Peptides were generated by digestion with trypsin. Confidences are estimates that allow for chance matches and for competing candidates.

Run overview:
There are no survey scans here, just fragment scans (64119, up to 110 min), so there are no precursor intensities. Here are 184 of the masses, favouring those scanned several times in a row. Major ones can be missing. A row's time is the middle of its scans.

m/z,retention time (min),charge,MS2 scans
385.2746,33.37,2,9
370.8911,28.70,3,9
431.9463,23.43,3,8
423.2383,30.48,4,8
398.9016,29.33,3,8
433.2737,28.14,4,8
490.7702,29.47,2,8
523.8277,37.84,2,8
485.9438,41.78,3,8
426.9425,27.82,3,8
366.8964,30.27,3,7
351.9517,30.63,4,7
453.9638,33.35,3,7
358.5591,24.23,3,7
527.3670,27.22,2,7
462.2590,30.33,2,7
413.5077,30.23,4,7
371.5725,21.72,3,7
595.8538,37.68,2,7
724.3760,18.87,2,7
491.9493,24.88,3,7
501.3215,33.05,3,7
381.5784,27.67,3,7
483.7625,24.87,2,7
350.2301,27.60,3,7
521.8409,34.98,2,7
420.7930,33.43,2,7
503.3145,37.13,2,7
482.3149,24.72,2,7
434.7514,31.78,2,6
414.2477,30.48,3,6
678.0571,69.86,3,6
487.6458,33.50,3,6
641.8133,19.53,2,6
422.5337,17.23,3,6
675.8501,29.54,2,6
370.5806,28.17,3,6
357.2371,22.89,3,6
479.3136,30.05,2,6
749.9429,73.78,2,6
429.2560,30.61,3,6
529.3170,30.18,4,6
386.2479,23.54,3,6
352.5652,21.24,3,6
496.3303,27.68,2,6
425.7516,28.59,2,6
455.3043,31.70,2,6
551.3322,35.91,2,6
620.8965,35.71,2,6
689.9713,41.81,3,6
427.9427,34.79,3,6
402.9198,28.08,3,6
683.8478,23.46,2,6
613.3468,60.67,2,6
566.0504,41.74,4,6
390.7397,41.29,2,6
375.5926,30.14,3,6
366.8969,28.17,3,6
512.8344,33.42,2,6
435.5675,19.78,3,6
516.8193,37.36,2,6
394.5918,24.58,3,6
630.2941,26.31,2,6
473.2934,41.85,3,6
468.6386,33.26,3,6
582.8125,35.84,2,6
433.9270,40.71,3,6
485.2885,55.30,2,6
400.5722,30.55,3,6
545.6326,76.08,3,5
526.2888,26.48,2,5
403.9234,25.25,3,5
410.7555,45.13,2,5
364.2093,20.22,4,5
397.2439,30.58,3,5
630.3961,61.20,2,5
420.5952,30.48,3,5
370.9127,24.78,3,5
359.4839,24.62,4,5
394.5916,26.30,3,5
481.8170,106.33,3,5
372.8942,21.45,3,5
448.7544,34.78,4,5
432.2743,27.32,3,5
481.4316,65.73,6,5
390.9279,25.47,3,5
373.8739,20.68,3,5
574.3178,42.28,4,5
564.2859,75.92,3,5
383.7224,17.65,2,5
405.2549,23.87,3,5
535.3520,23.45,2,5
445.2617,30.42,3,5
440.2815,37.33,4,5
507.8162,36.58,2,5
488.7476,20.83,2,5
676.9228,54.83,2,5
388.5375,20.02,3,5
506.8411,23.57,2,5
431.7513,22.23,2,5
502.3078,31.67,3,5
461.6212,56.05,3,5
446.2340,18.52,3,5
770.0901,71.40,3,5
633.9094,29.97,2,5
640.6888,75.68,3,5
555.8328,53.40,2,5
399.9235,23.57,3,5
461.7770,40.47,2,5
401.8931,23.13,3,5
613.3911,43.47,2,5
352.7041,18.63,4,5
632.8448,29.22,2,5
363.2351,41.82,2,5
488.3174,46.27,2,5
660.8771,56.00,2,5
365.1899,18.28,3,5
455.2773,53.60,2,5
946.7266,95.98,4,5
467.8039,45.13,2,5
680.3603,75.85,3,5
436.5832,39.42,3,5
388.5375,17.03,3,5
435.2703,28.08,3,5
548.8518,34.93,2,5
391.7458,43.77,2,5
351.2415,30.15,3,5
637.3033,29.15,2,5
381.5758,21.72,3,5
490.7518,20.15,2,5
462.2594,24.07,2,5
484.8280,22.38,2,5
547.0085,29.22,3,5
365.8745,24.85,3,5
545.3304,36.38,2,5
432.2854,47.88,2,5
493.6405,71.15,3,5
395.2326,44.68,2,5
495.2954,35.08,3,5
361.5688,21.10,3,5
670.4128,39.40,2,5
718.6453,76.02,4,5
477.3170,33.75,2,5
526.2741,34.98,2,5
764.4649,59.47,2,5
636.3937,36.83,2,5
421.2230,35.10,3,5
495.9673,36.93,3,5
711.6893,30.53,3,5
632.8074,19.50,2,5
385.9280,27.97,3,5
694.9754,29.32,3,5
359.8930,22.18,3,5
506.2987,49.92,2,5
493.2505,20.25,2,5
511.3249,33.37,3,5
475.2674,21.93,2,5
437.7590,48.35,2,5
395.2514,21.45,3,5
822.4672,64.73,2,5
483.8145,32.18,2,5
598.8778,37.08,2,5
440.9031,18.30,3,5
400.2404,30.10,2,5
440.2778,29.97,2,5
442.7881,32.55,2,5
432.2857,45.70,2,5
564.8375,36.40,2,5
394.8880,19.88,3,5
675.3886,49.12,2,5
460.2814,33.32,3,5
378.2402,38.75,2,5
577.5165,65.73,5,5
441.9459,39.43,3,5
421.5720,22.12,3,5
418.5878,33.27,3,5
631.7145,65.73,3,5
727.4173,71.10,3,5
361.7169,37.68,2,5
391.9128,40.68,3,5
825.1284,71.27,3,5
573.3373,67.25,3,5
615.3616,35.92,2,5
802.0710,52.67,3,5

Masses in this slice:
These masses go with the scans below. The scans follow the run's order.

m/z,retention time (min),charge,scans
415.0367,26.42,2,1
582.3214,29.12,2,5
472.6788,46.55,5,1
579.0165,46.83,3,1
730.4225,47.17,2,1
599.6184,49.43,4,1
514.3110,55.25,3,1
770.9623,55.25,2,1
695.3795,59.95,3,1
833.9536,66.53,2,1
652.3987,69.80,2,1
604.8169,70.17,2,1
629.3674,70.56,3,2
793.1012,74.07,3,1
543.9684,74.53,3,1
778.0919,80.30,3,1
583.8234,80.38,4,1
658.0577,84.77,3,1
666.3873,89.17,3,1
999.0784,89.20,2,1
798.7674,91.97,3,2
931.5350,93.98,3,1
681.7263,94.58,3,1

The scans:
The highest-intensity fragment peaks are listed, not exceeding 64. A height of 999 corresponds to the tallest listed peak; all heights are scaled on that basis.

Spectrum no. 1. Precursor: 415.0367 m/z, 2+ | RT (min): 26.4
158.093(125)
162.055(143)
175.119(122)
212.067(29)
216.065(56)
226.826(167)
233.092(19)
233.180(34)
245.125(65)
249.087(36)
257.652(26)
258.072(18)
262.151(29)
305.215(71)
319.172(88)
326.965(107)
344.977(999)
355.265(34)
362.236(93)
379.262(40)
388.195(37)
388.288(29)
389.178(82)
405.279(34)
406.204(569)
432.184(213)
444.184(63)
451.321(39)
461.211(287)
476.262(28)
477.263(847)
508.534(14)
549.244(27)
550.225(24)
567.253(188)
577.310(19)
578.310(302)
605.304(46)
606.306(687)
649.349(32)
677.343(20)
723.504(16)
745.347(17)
Assignments: none
Suggested sequence: no peptide assigned

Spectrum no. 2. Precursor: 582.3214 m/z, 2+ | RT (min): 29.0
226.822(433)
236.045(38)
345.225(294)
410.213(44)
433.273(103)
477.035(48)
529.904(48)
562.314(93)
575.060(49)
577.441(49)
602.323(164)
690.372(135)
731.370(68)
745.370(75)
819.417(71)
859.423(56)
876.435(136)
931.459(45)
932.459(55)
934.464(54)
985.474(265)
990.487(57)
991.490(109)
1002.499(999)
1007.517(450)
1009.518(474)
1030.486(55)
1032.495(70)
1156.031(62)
Assignments: y3 +GLR (345.23), y5 +QE (602.32), y6 +E (731.37), b1 +(tmtpro)-Q (433.27), b2 +E (562.31), b3 +Q (690.37), b4 +E (819.42), b5 +G (876.44)
Suggested sequence: (tmtpro)-QEQEGLR
Confidence in the match: 0.99

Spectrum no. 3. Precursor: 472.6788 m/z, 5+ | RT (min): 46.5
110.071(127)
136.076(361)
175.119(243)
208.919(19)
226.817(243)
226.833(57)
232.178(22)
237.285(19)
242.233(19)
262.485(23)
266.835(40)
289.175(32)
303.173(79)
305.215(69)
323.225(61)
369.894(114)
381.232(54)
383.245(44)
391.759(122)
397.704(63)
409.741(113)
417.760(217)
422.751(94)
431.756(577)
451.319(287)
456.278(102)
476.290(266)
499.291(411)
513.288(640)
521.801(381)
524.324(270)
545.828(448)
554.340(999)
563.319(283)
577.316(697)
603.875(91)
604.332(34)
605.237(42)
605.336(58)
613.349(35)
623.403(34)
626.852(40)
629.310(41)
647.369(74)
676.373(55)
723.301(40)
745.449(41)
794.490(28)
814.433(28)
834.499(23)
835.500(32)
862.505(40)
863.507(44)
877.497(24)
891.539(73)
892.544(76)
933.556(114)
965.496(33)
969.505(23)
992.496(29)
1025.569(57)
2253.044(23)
Assignments: y1 +R (175.12), y6++ (391.76), y7++ +E (456.28), y9++ +PV (554.34), y9+++ (369.89), y10++ +V (603.88), b5++ (381.23), b6 +T (862.51), b6++ (431.76), b7 +Y (1025.57), b7++ (513.29), b8++ +Q (577.32), b9++ +V (626.85), y6-NH3++ (383.25), y9-NH3++ (545.83), b6-H2O++ (422.75), imm. Y (136.08), cleaved tag (305.22), b6 iso1 (863.51)
Suggested sequence: (tmtpro)-RVGGSTYQVPVEVRPVRR
Confidence in the match: 0.90

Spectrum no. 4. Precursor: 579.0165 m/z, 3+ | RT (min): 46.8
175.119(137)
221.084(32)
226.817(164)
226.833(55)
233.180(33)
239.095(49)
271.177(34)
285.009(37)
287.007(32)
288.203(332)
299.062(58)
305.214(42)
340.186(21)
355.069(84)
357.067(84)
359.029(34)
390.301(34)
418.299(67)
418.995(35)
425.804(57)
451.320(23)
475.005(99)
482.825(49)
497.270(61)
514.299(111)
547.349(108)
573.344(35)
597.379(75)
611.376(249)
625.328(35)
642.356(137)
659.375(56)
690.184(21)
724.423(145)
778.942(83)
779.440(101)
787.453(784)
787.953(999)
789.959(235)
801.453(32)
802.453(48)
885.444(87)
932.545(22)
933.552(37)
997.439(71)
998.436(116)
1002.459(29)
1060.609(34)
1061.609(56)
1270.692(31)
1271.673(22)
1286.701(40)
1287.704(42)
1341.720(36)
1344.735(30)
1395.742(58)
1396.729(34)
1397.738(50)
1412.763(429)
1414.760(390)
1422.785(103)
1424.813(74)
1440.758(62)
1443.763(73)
Assignments: y1 +R (175.12), y2 +I (288.20), y4 +PQ(deam) (514.30), y5 +Q (642.36), y7 +NE (885.44), y8++ +K(tmtpro) (659.38), b1 +(tmtpro)-L (418.30), b2++ +K(tmtpro) (425.80), b3++ +N (482.83), b4++ +E (547.35), b5++ +Q (611.38), b7++ +PQ(deam) (724.42), y2-NH3 (271.18), y4-NH3 (497.27), y5-NH3 (625.33), a1 (390.30), p-NH3+++ (573.34), internal-PQ(deam)I (340.19), cleaved tag (305.21)
Suggested sequence: (tmtpro)-LK(tmtpro)NEQPQ(deam)IR
Confidence in the match: 0.98

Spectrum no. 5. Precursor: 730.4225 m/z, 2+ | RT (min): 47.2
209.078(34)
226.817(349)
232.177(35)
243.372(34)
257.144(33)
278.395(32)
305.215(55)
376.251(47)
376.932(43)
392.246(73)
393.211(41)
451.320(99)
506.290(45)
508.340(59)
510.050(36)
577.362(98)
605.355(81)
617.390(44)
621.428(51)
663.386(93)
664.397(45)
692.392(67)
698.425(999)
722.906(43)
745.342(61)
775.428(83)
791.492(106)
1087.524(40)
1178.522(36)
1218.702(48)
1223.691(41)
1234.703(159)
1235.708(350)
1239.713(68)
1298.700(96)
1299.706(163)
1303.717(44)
Assignments: y1 +K(tmtpro) (451.32), y2 +G (508.34), y3 +L (621.43), b1 +(tmtpro)-S (392.25), b2 +N (506.29), b3 +V (605.36), b4 +S (692.39), y5-CH4SO (791.49), b5-CH4SO (775.43), a3 (577.36), a4 (664.40), p-CH4SO++ (698.43), cleaved tag (305.22)
Suggested sequence: (tmtpro)-SNVSM(ox)LGK(tmtpro)
Confidence in the match: 0.90

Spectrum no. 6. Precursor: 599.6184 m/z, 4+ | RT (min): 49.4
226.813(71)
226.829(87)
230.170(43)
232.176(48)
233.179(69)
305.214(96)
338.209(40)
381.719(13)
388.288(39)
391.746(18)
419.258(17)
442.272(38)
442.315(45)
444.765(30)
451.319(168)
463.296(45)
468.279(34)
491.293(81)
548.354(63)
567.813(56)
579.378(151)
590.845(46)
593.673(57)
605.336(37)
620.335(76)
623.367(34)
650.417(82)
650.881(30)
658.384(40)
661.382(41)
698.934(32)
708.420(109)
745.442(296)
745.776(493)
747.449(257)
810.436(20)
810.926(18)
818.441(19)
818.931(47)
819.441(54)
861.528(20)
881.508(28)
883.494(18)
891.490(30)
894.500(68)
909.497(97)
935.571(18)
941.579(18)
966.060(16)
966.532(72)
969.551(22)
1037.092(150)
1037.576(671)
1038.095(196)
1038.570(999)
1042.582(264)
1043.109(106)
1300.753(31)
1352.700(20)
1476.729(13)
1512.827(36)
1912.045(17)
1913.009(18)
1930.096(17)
Assignments: y1 +K(tmtpro) (451.32), y2++ +K(tmtpro) (442.32), y4++ +PD (548.35), y7++ +TVT (698.93), b3++ +(tmtpro)-VDR (338.21), b9 (1300.75), b9++ (650.88), b11 +PD (1512.83), b3-NH3 (658.38), b5-NH3 (883.49), b6-H2O++ (491.29), cleaved tag (305.21)
Suggested sequence: (tmtpro)-VDRPQVTVTPDK(tmtpro)K(tmtpro)
Confidence in the match: 0.90

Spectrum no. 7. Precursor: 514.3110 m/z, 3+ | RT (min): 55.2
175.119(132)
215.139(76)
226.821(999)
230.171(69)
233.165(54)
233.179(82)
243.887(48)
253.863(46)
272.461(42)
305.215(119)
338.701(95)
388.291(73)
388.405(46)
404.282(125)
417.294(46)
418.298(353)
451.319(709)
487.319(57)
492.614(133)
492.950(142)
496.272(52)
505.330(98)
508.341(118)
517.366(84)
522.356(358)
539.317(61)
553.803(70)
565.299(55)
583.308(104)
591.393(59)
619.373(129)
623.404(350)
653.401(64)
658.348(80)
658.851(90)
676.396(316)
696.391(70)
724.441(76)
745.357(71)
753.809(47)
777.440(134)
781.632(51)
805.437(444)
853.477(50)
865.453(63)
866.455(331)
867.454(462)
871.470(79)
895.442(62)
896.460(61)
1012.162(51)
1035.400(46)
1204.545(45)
Assignments: y1 +K(tmtpro) (451.32), y2 +A (522.36), y3 +T (623.40), b1 +(tmtpro)-L (418.30), b2 +S (505.33), b3 +N (619.37), b4 +G (676.40), b5 +E (805.44), y8-NH3++ (553.80), b2-H2O (487.32), a5 (777.44), cleaved tag (305.22)
Suggested sequence: (tmtpro)-LSNGELTAK(tmtpro)
Confidence in the match: 0.99

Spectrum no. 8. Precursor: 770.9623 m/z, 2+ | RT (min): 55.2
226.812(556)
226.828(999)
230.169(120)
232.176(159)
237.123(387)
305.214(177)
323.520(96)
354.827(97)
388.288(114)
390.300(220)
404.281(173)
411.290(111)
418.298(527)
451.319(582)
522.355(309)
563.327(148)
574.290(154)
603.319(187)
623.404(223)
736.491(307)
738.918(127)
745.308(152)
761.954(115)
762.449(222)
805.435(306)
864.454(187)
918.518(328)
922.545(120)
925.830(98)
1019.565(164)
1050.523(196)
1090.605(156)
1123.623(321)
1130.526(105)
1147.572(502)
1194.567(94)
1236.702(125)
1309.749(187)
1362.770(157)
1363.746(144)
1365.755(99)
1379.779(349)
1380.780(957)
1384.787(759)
The same neutral mass as scan 7, at another charge and at about the same time. Shared peaks include scan 7's b1, b5, y1, y2 and y3.
Assignments: y1 +K(tmtpro) (451.32), y2 +A (522.36), y3 +T (623.40), y4 +L (736.49), y6 +GE (922.55), y8 +SN (1123.62), b1 +(tmtpro)-L (418.30), b5 (805.44), b6 +L (918.52), b7 +T (1019.57), b8 +A (1090.61), a1 (390.30), p-H2O++ (761.95), p-NH3++ (762.45), cleaved tag (305.21)
Suggested sequence: (tmtpro)-LSNGELTAK(tmtpro)
Confidence in the match: 0.99

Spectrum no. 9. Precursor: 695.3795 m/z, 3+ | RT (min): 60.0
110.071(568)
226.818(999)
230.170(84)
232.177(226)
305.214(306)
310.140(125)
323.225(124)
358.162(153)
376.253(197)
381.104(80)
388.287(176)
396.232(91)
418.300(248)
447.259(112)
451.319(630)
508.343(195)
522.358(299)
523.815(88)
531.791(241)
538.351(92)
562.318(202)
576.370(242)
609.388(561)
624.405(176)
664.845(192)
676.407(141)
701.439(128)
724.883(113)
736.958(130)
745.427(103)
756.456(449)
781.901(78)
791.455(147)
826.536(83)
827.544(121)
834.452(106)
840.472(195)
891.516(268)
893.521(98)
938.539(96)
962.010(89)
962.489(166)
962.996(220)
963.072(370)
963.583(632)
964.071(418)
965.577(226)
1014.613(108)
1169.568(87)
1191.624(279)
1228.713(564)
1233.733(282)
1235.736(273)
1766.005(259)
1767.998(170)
Assignments: y1 +K(tmtpro) (451.32), y2 +A (522.36), y3 +S (609.39), y4 +F (756.46), y5 +H (893.52), y5++ (447.26), b1 +(tmtpro)-I (418.30), b3 +SA (576.37), b6 +LSD (891.52), b9 +NGE (1191.62), b10++ +H (664.85), b12++ +FS (781.90), y7-NH3++ (531.79), imm. H (110.07), cleaved tag (305.21)
Suggested sequence: (tmtpro)-ISALSDNGEHFSAK(tmtpro)
Confidence in the match: 0.99

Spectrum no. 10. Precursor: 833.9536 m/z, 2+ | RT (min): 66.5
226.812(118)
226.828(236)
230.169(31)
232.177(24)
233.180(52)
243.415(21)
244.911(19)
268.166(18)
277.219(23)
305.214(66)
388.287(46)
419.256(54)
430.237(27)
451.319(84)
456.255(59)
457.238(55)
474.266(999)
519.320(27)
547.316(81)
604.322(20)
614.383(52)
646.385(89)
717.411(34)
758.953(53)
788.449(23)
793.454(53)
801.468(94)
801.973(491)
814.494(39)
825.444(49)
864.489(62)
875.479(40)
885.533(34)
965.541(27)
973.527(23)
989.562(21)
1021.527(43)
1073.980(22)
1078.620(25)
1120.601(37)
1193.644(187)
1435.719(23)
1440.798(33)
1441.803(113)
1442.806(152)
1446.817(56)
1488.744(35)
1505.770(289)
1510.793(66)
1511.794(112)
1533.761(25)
Assignments: y4 (474.27), y9 (1021.53), y10 +V (1120.60), b1 +(tmtpro)-N (419.26), b2 +Q (547.32), b3 +V (646.39), b4 +F (793.45), b5 +A (864.49), b6 +T (965.54), b7 +L (1078.62), b8 +D (1193.64), y4-H2O (456.26), y4-NH3 (457.24), a2 (519.32), p-NH3++ (825.44), cleaved tag (305.21)
Suggested sequence: (tmtpro)-NQVFATLDPTTR
Confidence in the match: 0.90

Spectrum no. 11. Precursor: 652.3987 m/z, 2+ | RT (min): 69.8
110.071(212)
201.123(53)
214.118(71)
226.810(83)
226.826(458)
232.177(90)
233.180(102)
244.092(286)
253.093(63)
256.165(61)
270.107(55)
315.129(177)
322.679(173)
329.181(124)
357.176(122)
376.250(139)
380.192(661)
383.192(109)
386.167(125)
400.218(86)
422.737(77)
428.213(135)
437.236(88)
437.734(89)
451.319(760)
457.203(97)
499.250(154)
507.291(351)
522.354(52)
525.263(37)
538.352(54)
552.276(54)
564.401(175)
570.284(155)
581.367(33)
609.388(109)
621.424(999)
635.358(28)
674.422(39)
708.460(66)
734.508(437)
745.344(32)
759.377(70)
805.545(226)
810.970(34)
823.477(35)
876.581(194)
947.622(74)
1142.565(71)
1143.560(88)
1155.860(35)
Assignments: y1 +K(tmtpro) (451.32), y2 +L (564.40), y3 +G (621.42), y4 +I (734.51), y5 +A (805.55), y6 +A (876.58), y7 +A (947.62), b3 +AGD (244.09), b4 +I (357.18), b5 +A (428.21), b6 +A (499.25), b7 +A (570.28), b7-H2O (552.28), a4 (329.18), a5 (400.22), internal-AAA (214.12), internal-IAA (256.17)
Suggested sequence: AGDIAAAIGLK(tmtpro)
Confidence in the match: 0.99

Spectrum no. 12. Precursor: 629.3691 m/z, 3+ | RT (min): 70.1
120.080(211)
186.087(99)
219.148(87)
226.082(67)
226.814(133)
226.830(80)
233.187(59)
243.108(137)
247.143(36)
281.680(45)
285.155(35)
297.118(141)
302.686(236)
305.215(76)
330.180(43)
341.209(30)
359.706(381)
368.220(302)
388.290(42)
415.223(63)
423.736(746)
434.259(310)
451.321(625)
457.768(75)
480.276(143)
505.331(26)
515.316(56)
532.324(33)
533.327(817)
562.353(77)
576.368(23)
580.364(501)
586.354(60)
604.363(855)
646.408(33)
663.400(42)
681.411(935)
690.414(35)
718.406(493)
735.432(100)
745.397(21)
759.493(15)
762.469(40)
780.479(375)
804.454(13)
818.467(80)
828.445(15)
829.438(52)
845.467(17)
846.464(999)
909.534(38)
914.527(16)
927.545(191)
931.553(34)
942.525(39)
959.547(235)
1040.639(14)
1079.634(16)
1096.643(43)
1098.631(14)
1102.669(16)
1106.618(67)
Assignments: y1 +K(tmtpro) (451.32), y2 +E (580.36), y3 +T (681.41), y3++ (341.21), y4 +V (780.48), y5 +F (927.55), y6 +L (1040.64), b1 +(tmtpro)-E (434.26), b2 +V (533.33), b3 +A (604.36), b4 +N (718.41), b5 +Q (846.46), b6 +L (959.55), b7 +F (1106.62), y2-H2O (562.35), y2-H2O++ (281.68), y3-H2O (663.40), y4-H2O (762.47), y5-H2O (909.53), b2-H2O (515.32), b3-H2O (586.35), b5-NH3 (829.44), b6-NH3 (942.53), a2 (505.33), a3 (576.37), a4 (690.41), a5 (818.47), a6 (931.55), internal-AN (186.09), internal-FV-CO (219.15), internal-NQ (243.11), internal-FV (247.14), internal-VAN (285.16), imm. F (120.08), cleaved tag (305.22)
Suggested sequence: (tmtpro)-EVANQLFVTEK(tmtpro)
Confidence in the match: 0.99

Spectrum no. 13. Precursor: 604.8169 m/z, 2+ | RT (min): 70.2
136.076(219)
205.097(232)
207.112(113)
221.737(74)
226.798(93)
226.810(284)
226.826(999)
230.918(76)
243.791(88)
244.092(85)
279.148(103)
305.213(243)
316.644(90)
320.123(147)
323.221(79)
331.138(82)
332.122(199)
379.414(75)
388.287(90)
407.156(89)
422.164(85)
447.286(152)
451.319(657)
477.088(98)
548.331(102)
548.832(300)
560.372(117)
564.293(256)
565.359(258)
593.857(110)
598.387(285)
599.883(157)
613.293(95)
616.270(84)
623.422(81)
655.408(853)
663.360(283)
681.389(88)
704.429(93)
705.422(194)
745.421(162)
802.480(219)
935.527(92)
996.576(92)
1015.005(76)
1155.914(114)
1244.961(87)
Assignments: y1 +K(tmtpro) (451.32), y2 +F (598.39), y3 +G (655.41), y4 +F (802.48), b2 +GF (205.10), b3 +D (320.12), b4 +S (407.16), cleaved tag (305.21)
Suggested sequence: GFDSFGFK(tmtpro)
Confidence in the match: 0.99

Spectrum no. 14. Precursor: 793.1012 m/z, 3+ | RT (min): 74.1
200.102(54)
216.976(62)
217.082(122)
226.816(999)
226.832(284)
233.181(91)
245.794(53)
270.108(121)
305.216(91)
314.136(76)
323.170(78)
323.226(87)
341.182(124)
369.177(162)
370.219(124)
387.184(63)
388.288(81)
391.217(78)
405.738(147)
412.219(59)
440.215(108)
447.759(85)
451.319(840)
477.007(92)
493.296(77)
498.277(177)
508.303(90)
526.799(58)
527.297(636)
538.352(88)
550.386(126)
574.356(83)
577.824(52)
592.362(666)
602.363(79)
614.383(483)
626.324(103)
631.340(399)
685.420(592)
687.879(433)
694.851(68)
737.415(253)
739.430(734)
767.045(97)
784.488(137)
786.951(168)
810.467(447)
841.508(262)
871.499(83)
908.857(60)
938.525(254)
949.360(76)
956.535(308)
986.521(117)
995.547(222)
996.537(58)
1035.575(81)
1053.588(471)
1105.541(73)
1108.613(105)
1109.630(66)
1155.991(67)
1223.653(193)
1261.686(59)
Assignments: y1 +K(tmtpro) (451.32), y2 +Y (614.38), y3 +A (685.42), y4 +V (784.49), y5 +G (841.51), y6 +N(deam) (956.54), y7 +P (1053.59), y7++ (527.30), y8++ +T (577.82), y16++ (986.52), b2 +(tmtpro)-TS (493.30), b3 +V (592.36), b4 +F (739.43), b5 +A (810.47), b6 +Q (938.53), b7 +G (995.55), b9 +LD (1223.65), y9-H2O++ (626.32), b3-H2O (574.36), internal-AQ (200.10), internal-DT (217.08), internal-PN(deam)G (270.11), internal-DTP (314.14), internal-PN(deam)GV (369.18), internal-GLDT (387.18), internal-PN(deam)GVA (440.22), cleaved tag (305.22)
Suggested sequence: (tmtpro)-TSVFAQGLDTPN(deam)GVAYK(tmtpro)
Confidence in the match: 0.99

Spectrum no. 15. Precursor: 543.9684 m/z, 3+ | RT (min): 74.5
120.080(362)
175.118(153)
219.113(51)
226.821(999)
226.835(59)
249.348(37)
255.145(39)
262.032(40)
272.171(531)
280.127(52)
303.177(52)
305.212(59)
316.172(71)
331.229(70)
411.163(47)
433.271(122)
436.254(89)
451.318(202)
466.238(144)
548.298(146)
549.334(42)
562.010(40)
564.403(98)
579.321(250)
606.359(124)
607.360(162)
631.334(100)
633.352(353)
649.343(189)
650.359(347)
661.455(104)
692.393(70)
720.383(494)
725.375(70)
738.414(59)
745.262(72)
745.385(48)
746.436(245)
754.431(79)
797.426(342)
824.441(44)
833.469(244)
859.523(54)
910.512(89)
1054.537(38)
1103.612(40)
Assignments: y1 +R (175.12), y2 +Q (303.18), y3 +Y (466.24), y4 +L (579.32), y5 +A (650.36), y6 +F (797.43), y7 +L (910.51), b1 +(tmtpro)-Q (433.27), b2 +D (548.30), b3 +T (649.34), b4 +A (720.38), b5 +L (833.47), b3-H2O (631.33), internal-FA (219.11), imm. F (120.08), cleaved tag (305.21)
Suggested sequence: (tmtpro)-QDTALFALYQR
Confidence in the match: 0.99

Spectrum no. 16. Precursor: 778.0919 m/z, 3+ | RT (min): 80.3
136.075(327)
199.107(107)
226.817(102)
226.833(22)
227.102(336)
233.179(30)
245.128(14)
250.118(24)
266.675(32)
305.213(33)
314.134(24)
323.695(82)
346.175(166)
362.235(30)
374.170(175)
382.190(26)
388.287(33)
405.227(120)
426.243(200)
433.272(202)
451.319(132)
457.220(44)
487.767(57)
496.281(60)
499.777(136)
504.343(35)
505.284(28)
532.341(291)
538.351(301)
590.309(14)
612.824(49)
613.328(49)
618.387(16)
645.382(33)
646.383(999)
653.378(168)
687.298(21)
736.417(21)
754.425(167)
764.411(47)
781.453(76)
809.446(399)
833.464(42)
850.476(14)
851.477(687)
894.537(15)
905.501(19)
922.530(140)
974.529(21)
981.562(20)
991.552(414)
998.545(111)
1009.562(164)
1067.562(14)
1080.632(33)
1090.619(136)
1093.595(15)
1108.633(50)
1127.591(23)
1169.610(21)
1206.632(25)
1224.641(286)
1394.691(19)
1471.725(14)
Assignments: y1 +K(tmtpro) (451.32), y2 +S (538.35), y3 +D (653.38), y4 +T (754.43), y5 +P (851.48), y5++ (426.24), y6 +F (998.55), y6++ (499.78), y7 +E (1127.59), y8 +P (1224.64), y8++ (612.82), b1 +(tmtpro)-G (362.24), b2 +A (433.27), b3 +V (532.34), b4 +N (646.38), b5 +Y (809.45), b6 +L (922.53), b7 +S (1009.56), b8 +V (1108.63), y4-H2O (736.42), y5-H2O (833.46), y8-H2O (1206.63), b6-NH3 (905.50), b7-H2O (991.55), b8-H2O (1090.62), a3 (504.34), a4 (618.39), a5 (781.45), a6 (894.54), a7 (981.56), a8 (1080.63), internal-PT (199.11), internal-PE (227.10), internal-FP (245.13), internal-PTD (314.13), internal-FPT (346.18), internal-PEF (374.17), internal-PEFPTD (687.30), imm. Y (136.08), cleaved tag (305.21), y8++ iso1 (613.33)
Suggested sequence: (tmtpro)-GAVNYLSVPEFPTDSK(tmtpro)
Confidence in the match: 0.99

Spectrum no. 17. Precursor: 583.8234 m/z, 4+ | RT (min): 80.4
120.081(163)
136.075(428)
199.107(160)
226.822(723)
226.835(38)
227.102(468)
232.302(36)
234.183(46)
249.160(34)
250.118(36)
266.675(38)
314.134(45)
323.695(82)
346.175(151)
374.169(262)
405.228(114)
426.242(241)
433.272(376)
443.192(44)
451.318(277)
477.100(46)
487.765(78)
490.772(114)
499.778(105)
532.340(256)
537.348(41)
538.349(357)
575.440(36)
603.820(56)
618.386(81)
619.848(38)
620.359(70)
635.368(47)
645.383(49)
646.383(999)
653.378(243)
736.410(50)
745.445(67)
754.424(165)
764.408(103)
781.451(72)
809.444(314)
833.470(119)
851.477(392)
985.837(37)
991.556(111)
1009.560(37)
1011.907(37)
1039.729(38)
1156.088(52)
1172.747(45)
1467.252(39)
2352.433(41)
The same neutral mass as scan 16, in a different charge state and at about the same time. Shared peaks include scan 16's b7, y1, y2, y3, y4, y5, y5++ and y6++.
Assignments: y1 +K(tmtpro) (451.32), y2 +S (538.35), y3 +D (653.38), y4 +T (754.42), y5 +P (851.48), y5++ (426.24), y6++ +F (499.78), b2 +(tmtpro)-GA (433.27), b3 +V (532.34), b4 +N (646.38), b5 +Y (809.44), b7 +LS (1009.56), y3-H2O (635.37), y4-H2O (736.41), y5-H2O (833.47), y6-H2O++ (490.77), y8-H2O++ (603.82), b7-H2O (991.56), a4 (618.39), a5 (781.45), internal-PT (199.11), internal-PE (227.10), internal-PTD (314.13), internal-FPT (346.18), internal-PEF (374.17), imm. F (120.08), imm. Y (136.08)
Suggested sequence: (tmtpro)-GAVNYLSVPEFPTDSK(tmtpro)
Confidence in the match: 0.99

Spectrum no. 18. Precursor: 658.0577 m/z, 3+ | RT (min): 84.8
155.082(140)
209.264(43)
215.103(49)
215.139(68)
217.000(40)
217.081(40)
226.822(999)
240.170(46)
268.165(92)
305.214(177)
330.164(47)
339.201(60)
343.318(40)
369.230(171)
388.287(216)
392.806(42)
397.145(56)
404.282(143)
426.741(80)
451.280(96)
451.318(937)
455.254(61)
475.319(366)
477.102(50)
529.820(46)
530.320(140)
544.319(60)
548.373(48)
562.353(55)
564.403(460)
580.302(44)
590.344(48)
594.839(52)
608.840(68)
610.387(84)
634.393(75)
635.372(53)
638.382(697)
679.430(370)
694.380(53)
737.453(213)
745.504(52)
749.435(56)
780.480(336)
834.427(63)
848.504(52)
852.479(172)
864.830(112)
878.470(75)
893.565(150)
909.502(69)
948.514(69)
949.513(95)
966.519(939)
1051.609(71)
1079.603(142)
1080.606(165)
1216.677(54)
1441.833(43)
Assignments: y1 +K(tmtpro) (451.32), y2 +L (564.40), y3 +D (679.43), y4 +T (780.48), y5 +L (893.57), y11++ (749.44), b1 +(tmtpro)-V (404.28), b2 +A (475.32), b3 +Y (638.38), b4 +V (737.45), b5 +D (852.48), b6 +G (909.50), b7 +G (966.52), b8 +I (1079.60), b7-H2O (948.51), a3 (610.39), a8 (1051.61), internal-VD (215.10), internal-LT (215.14), internal-TD (217.08), internal-LTD (330.16), cleaved tag (305.21), b8 iso1 (1080.61)
Suggested sequence: (tmtpro)-VAYVDGGILTDLK(tmtpro)
Confidence in the match: 0.99

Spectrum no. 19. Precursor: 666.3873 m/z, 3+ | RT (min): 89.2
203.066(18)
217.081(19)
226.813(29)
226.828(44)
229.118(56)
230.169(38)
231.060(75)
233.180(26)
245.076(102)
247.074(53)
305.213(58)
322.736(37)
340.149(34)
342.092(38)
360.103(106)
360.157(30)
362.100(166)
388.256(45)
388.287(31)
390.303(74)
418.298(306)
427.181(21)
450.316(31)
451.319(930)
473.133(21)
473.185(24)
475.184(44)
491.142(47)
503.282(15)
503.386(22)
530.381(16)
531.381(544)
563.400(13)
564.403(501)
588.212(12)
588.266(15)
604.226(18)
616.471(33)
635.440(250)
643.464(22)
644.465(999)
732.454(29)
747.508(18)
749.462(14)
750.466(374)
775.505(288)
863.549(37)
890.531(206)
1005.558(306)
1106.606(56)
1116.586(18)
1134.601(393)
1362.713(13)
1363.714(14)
Assignments: y1 +K(tmtpro) (451.32), y2 +L (564.40), y3 +A (635.44), y4 +D (750.47), y5 +I (863.55), b1 +(tmtpro)-I (418.30), b2 +L (531.38), b3 +L (644.47), b4 +M (775.51), b5 +D (890.53), b6 +D (1005.56), b7 +E (1134.60), b9 +ID (1362.71), y4-H2O (732.45), b7-H2O (1116.59), a1 (390.30), a2 (503.39), a3 (616.47), a4 (747.51), a7 (1106.61), internal-DD-CO (203.07), internal-DE-CO (217.08), internal-ID (229.12), internal-DD (231.06), internal-DE (245.08), internal-MD (247.07), internal-DDE-H2O (342.09), internal-DDE (360.10), internal-LMD (360.16), internal-MDD (362.10), internal-DDEI (473.19), internal-LMDD (475.18), internal-MDDE (491.14), cleaved tag (305.21), b9 iso1 (1363.71)
Suggested sequence: (tmtpro)-ILLMDDEIDALK(tmtpro)
Confidence in the match: 0.99

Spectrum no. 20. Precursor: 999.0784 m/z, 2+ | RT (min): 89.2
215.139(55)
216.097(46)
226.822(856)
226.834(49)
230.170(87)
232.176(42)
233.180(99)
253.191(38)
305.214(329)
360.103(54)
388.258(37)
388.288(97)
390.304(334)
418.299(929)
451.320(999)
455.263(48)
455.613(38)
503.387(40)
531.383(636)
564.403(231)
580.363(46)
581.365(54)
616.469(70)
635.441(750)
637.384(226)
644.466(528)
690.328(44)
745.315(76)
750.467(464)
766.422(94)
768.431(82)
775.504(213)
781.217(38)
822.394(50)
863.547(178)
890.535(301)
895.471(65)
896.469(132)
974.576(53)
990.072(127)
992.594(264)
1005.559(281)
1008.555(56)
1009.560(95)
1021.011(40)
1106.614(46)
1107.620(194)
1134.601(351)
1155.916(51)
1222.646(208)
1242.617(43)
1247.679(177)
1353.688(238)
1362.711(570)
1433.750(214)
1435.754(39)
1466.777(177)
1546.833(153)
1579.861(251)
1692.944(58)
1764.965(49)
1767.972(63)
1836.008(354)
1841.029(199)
Same neutral mass as scan 19, in a different charge state and at about the same time. Shared peaks include scan 19's b6, b7, b9, y1, y2, y3, y4 and y5.
Assignments: y1 +K(tmtpro) (451.32), y2 +L (564.40), y3 +A (635.44), y4 +D (750.47), y5 +I (863.55), y6 +E (992.59), y7 +D (1107.62), y8 +D (1222.65), y9 +M (1353.69), y10 +L (1466.78), y11 +L (1579.86), b1 +(tmtpro)-I (418.30), b2 +L (531.38), b3 +L (644.47), b4 +M (775.50), b5 +D (890.54), b6 +D (1005.56), b7 +E (1134.60), b8 +I (1247.68), b9 +D (1362.71), b10 +A (1433.75), b11 +L (1546.83), y6-H2O (974.58), a1 (390.30), a2 (503.39), a3 (616.47), a7 (1106.61), p-H2O++ (990.07), internal-DDE (360.10), cleaved tag (305.21)
Suggested sequence: (tmtpro)-ILLMDDEIDALK(tmtpro)
Confidence in the match: 0.99

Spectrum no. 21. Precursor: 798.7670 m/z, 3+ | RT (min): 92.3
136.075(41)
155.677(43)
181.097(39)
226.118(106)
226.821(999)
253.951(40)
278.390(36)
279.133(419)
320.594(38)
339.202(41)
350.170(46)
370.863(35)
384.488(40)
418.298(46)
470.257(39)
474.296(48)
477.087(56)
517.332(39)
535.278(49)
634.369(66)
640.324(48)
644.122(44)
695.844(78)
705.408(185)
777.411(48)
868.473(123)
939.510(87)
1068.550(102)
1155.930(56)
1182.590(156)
Assignments: y2 +PY (279.13), y3 +A (350.17), b1 +(tmtpro)-I (418.30), b3 +TD (634.37), b4 +A (705.41), b5 +Y (868.47), b6 +A (939.51), b7 +E (1068.55), b8 +N (1182.59), internal-PQI (339.20), imm. Y (136.08)
Suggested sequence: (tmtpro)-ITDAYAENPQIANLLLAPY
Confidence in the match: 0.99

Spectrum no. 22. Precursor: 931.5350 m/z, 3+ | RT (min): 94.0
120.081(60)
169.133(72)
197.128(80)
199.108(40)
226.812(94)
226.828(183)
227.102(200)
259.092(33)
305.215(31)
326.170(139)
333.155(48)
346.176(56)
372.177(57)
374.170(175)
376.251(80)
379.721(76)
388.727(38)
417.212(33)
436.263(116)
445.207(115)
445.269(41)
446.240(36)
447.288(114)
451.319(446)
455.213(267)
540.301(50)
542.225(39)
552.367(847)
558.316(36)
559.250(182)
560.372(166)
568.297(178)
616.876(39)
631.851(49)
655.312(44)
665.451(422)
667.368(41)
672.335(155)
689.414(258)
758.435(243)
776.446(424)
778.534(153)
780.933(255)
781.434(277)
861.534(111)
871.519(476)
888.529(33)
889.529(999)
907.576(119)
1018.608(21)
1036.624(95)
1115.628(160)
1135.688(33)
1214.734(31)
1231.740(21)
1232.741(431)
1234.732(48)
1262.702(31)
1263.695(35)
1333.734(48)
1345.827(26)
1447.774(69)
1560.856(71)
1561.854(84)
Assignments: y1 +K(tmtpro) (451.32), y2 +T (552.37), y3 +I (665.45), y4 +L (778.53), y5 +E (907.58), y6 +E (1036.62), y7 +V (1135.69), y8 +P (1232.74), y8++ (616.88), y9 +L (1345.83), b1 +(tmtpro)-A (376.25), b2 +A (447.29), b3 +L (560.37), b4 +E (689.41), b5 +S (776.45), b6 +L (889.53), b8 +PE (1115.63), b9 +F (1262.70), b10 +A (1333.73), b11 +N (1447.77), b12 +L (1560.86), y6-H2O (1018.61), y8-H2O (1214.73), b5-H2O (758.44), b6-H2O (871.52), a6 (861.53), internal-PV-CO (169.13), internal-PV (197.13), internal-PE-CO (199.11), internal-PE (227.10), internal-EE (259.09), internal-PVE (326.17), internal-FAN (333.16), internal-EEL (372.18), internal-PEF (374.17), internal-PEFA (445.21), internal-FANL (446.24), internal-PVEE (455.21), internal-PEFAN (559.25), internal-PVEEL (568.30), internal-PEFANL (672.34), imm. F (120.08), cleaved tag (305.22), b9 iso1 (1263.70), b12 iso1 (1561.85)
Suggested sequence: (tmtpro)-AALESLPEFANLPVEELITK(tmtpro)
Confidence in the match: 0.99

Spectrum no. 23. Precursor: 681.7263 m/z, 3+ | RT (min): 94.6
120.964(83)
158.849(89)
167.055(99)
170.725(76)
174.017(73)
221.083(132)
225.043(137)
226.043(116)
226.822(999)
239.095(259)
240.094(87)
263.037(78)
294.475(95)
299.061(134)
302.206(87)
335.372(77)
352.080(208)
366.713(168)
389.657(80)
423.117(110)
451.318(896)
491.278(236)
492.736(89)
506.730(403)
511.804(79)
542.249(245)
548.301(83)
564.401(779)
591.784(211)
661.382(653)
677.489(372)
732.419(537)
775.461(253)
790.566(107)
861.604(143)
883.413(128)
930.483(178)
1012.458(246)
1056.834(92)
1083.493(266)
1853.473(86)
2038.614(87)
Assignments: y1 +K(tmtpro) (451.32), y2 +I (564.40), y3 +L (677.49), y4 +L (790.57), y5 +A (861.60), b2 +(tmtpro)-GE (491.28), b3 +G (548.30), b4 +I (661.38), b5 +A (732.42), b6 +C(triox) (883.41), b7 +E (1012.46), b8 +A (1083.49), internal-AC(triox)E (352.08), internal-AC(triox)EA (423.12)
Suggested sequence: (tmtpro)-GEGIAC(triox)EAVALLIK(tmtpro)
Confidence in the match: 0.90

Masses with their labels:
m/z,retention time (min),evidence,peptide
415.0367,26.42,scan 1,unlabelled
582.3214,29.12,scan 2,(tmtpro)-QEQEGLR
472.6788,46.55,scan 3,(tmtpro)-RVGGSTYQVPVEVRPVRR
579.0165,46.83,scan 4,(tmtpro)-LK(tmtpro)NEQPQ(deam)IR
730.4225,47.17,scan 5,(tmtpro)-SNVSM(ox)LGK(tmtpro)
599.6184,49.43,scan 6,(tmtpro)-VDRPQVTVTPDK(tmtpro)K(tmtpro)
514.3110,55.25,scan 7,(tmtpro)-LSNGELTAK(tmtpro)
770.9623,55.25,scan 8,(tmtpro)-LSNGELTAK(tmtpro)
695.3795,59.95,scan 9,(tmtpro)-ISALSDNGEHFSAK(tmtpro)
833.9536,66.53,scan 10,(tmtpro)-NQVFATLDPTTR
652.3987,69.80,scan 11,AGDIAAAIGLK(tmtpro)
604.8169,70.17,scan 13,GFDSFGFK(tmtpro)
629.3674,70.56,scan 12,(tmtpro)-EVANQLFVTEK(tmtpro)
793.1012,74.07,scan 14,(tmtpro)-TSVFAQGLDTPN(deam)GVAYK(tmtpro)
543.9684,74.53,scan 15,(tmtpro)-QDTALFALYQR
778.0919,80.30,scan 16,(tmtpro)-GAVNYLSVPEFPTDSK(tmtpro)
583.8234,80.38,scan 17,(tmtpro)-GAVNYLSVPEFPTDSK(tmtpro)
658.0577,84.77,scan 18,(tmtpro)-VAYVDGGILTDLK(tmtpro)
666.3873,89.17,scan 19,(tmtpro)-ILLMDDEIDALK(tmtpro)
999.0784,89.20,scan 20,(tmtpro)-ILLMDDEIDALK(tmtpro)
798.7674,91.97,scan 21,(tmtpro)-ITDAYAENPQIANLLLAPY
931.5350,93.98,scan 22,(tmtpro)-AALESLPEFANLPVEELITK(tmtpro)
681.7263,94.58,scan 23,(tmtpro)-GEGIAC(triox)EAVALLIK(tmtpro)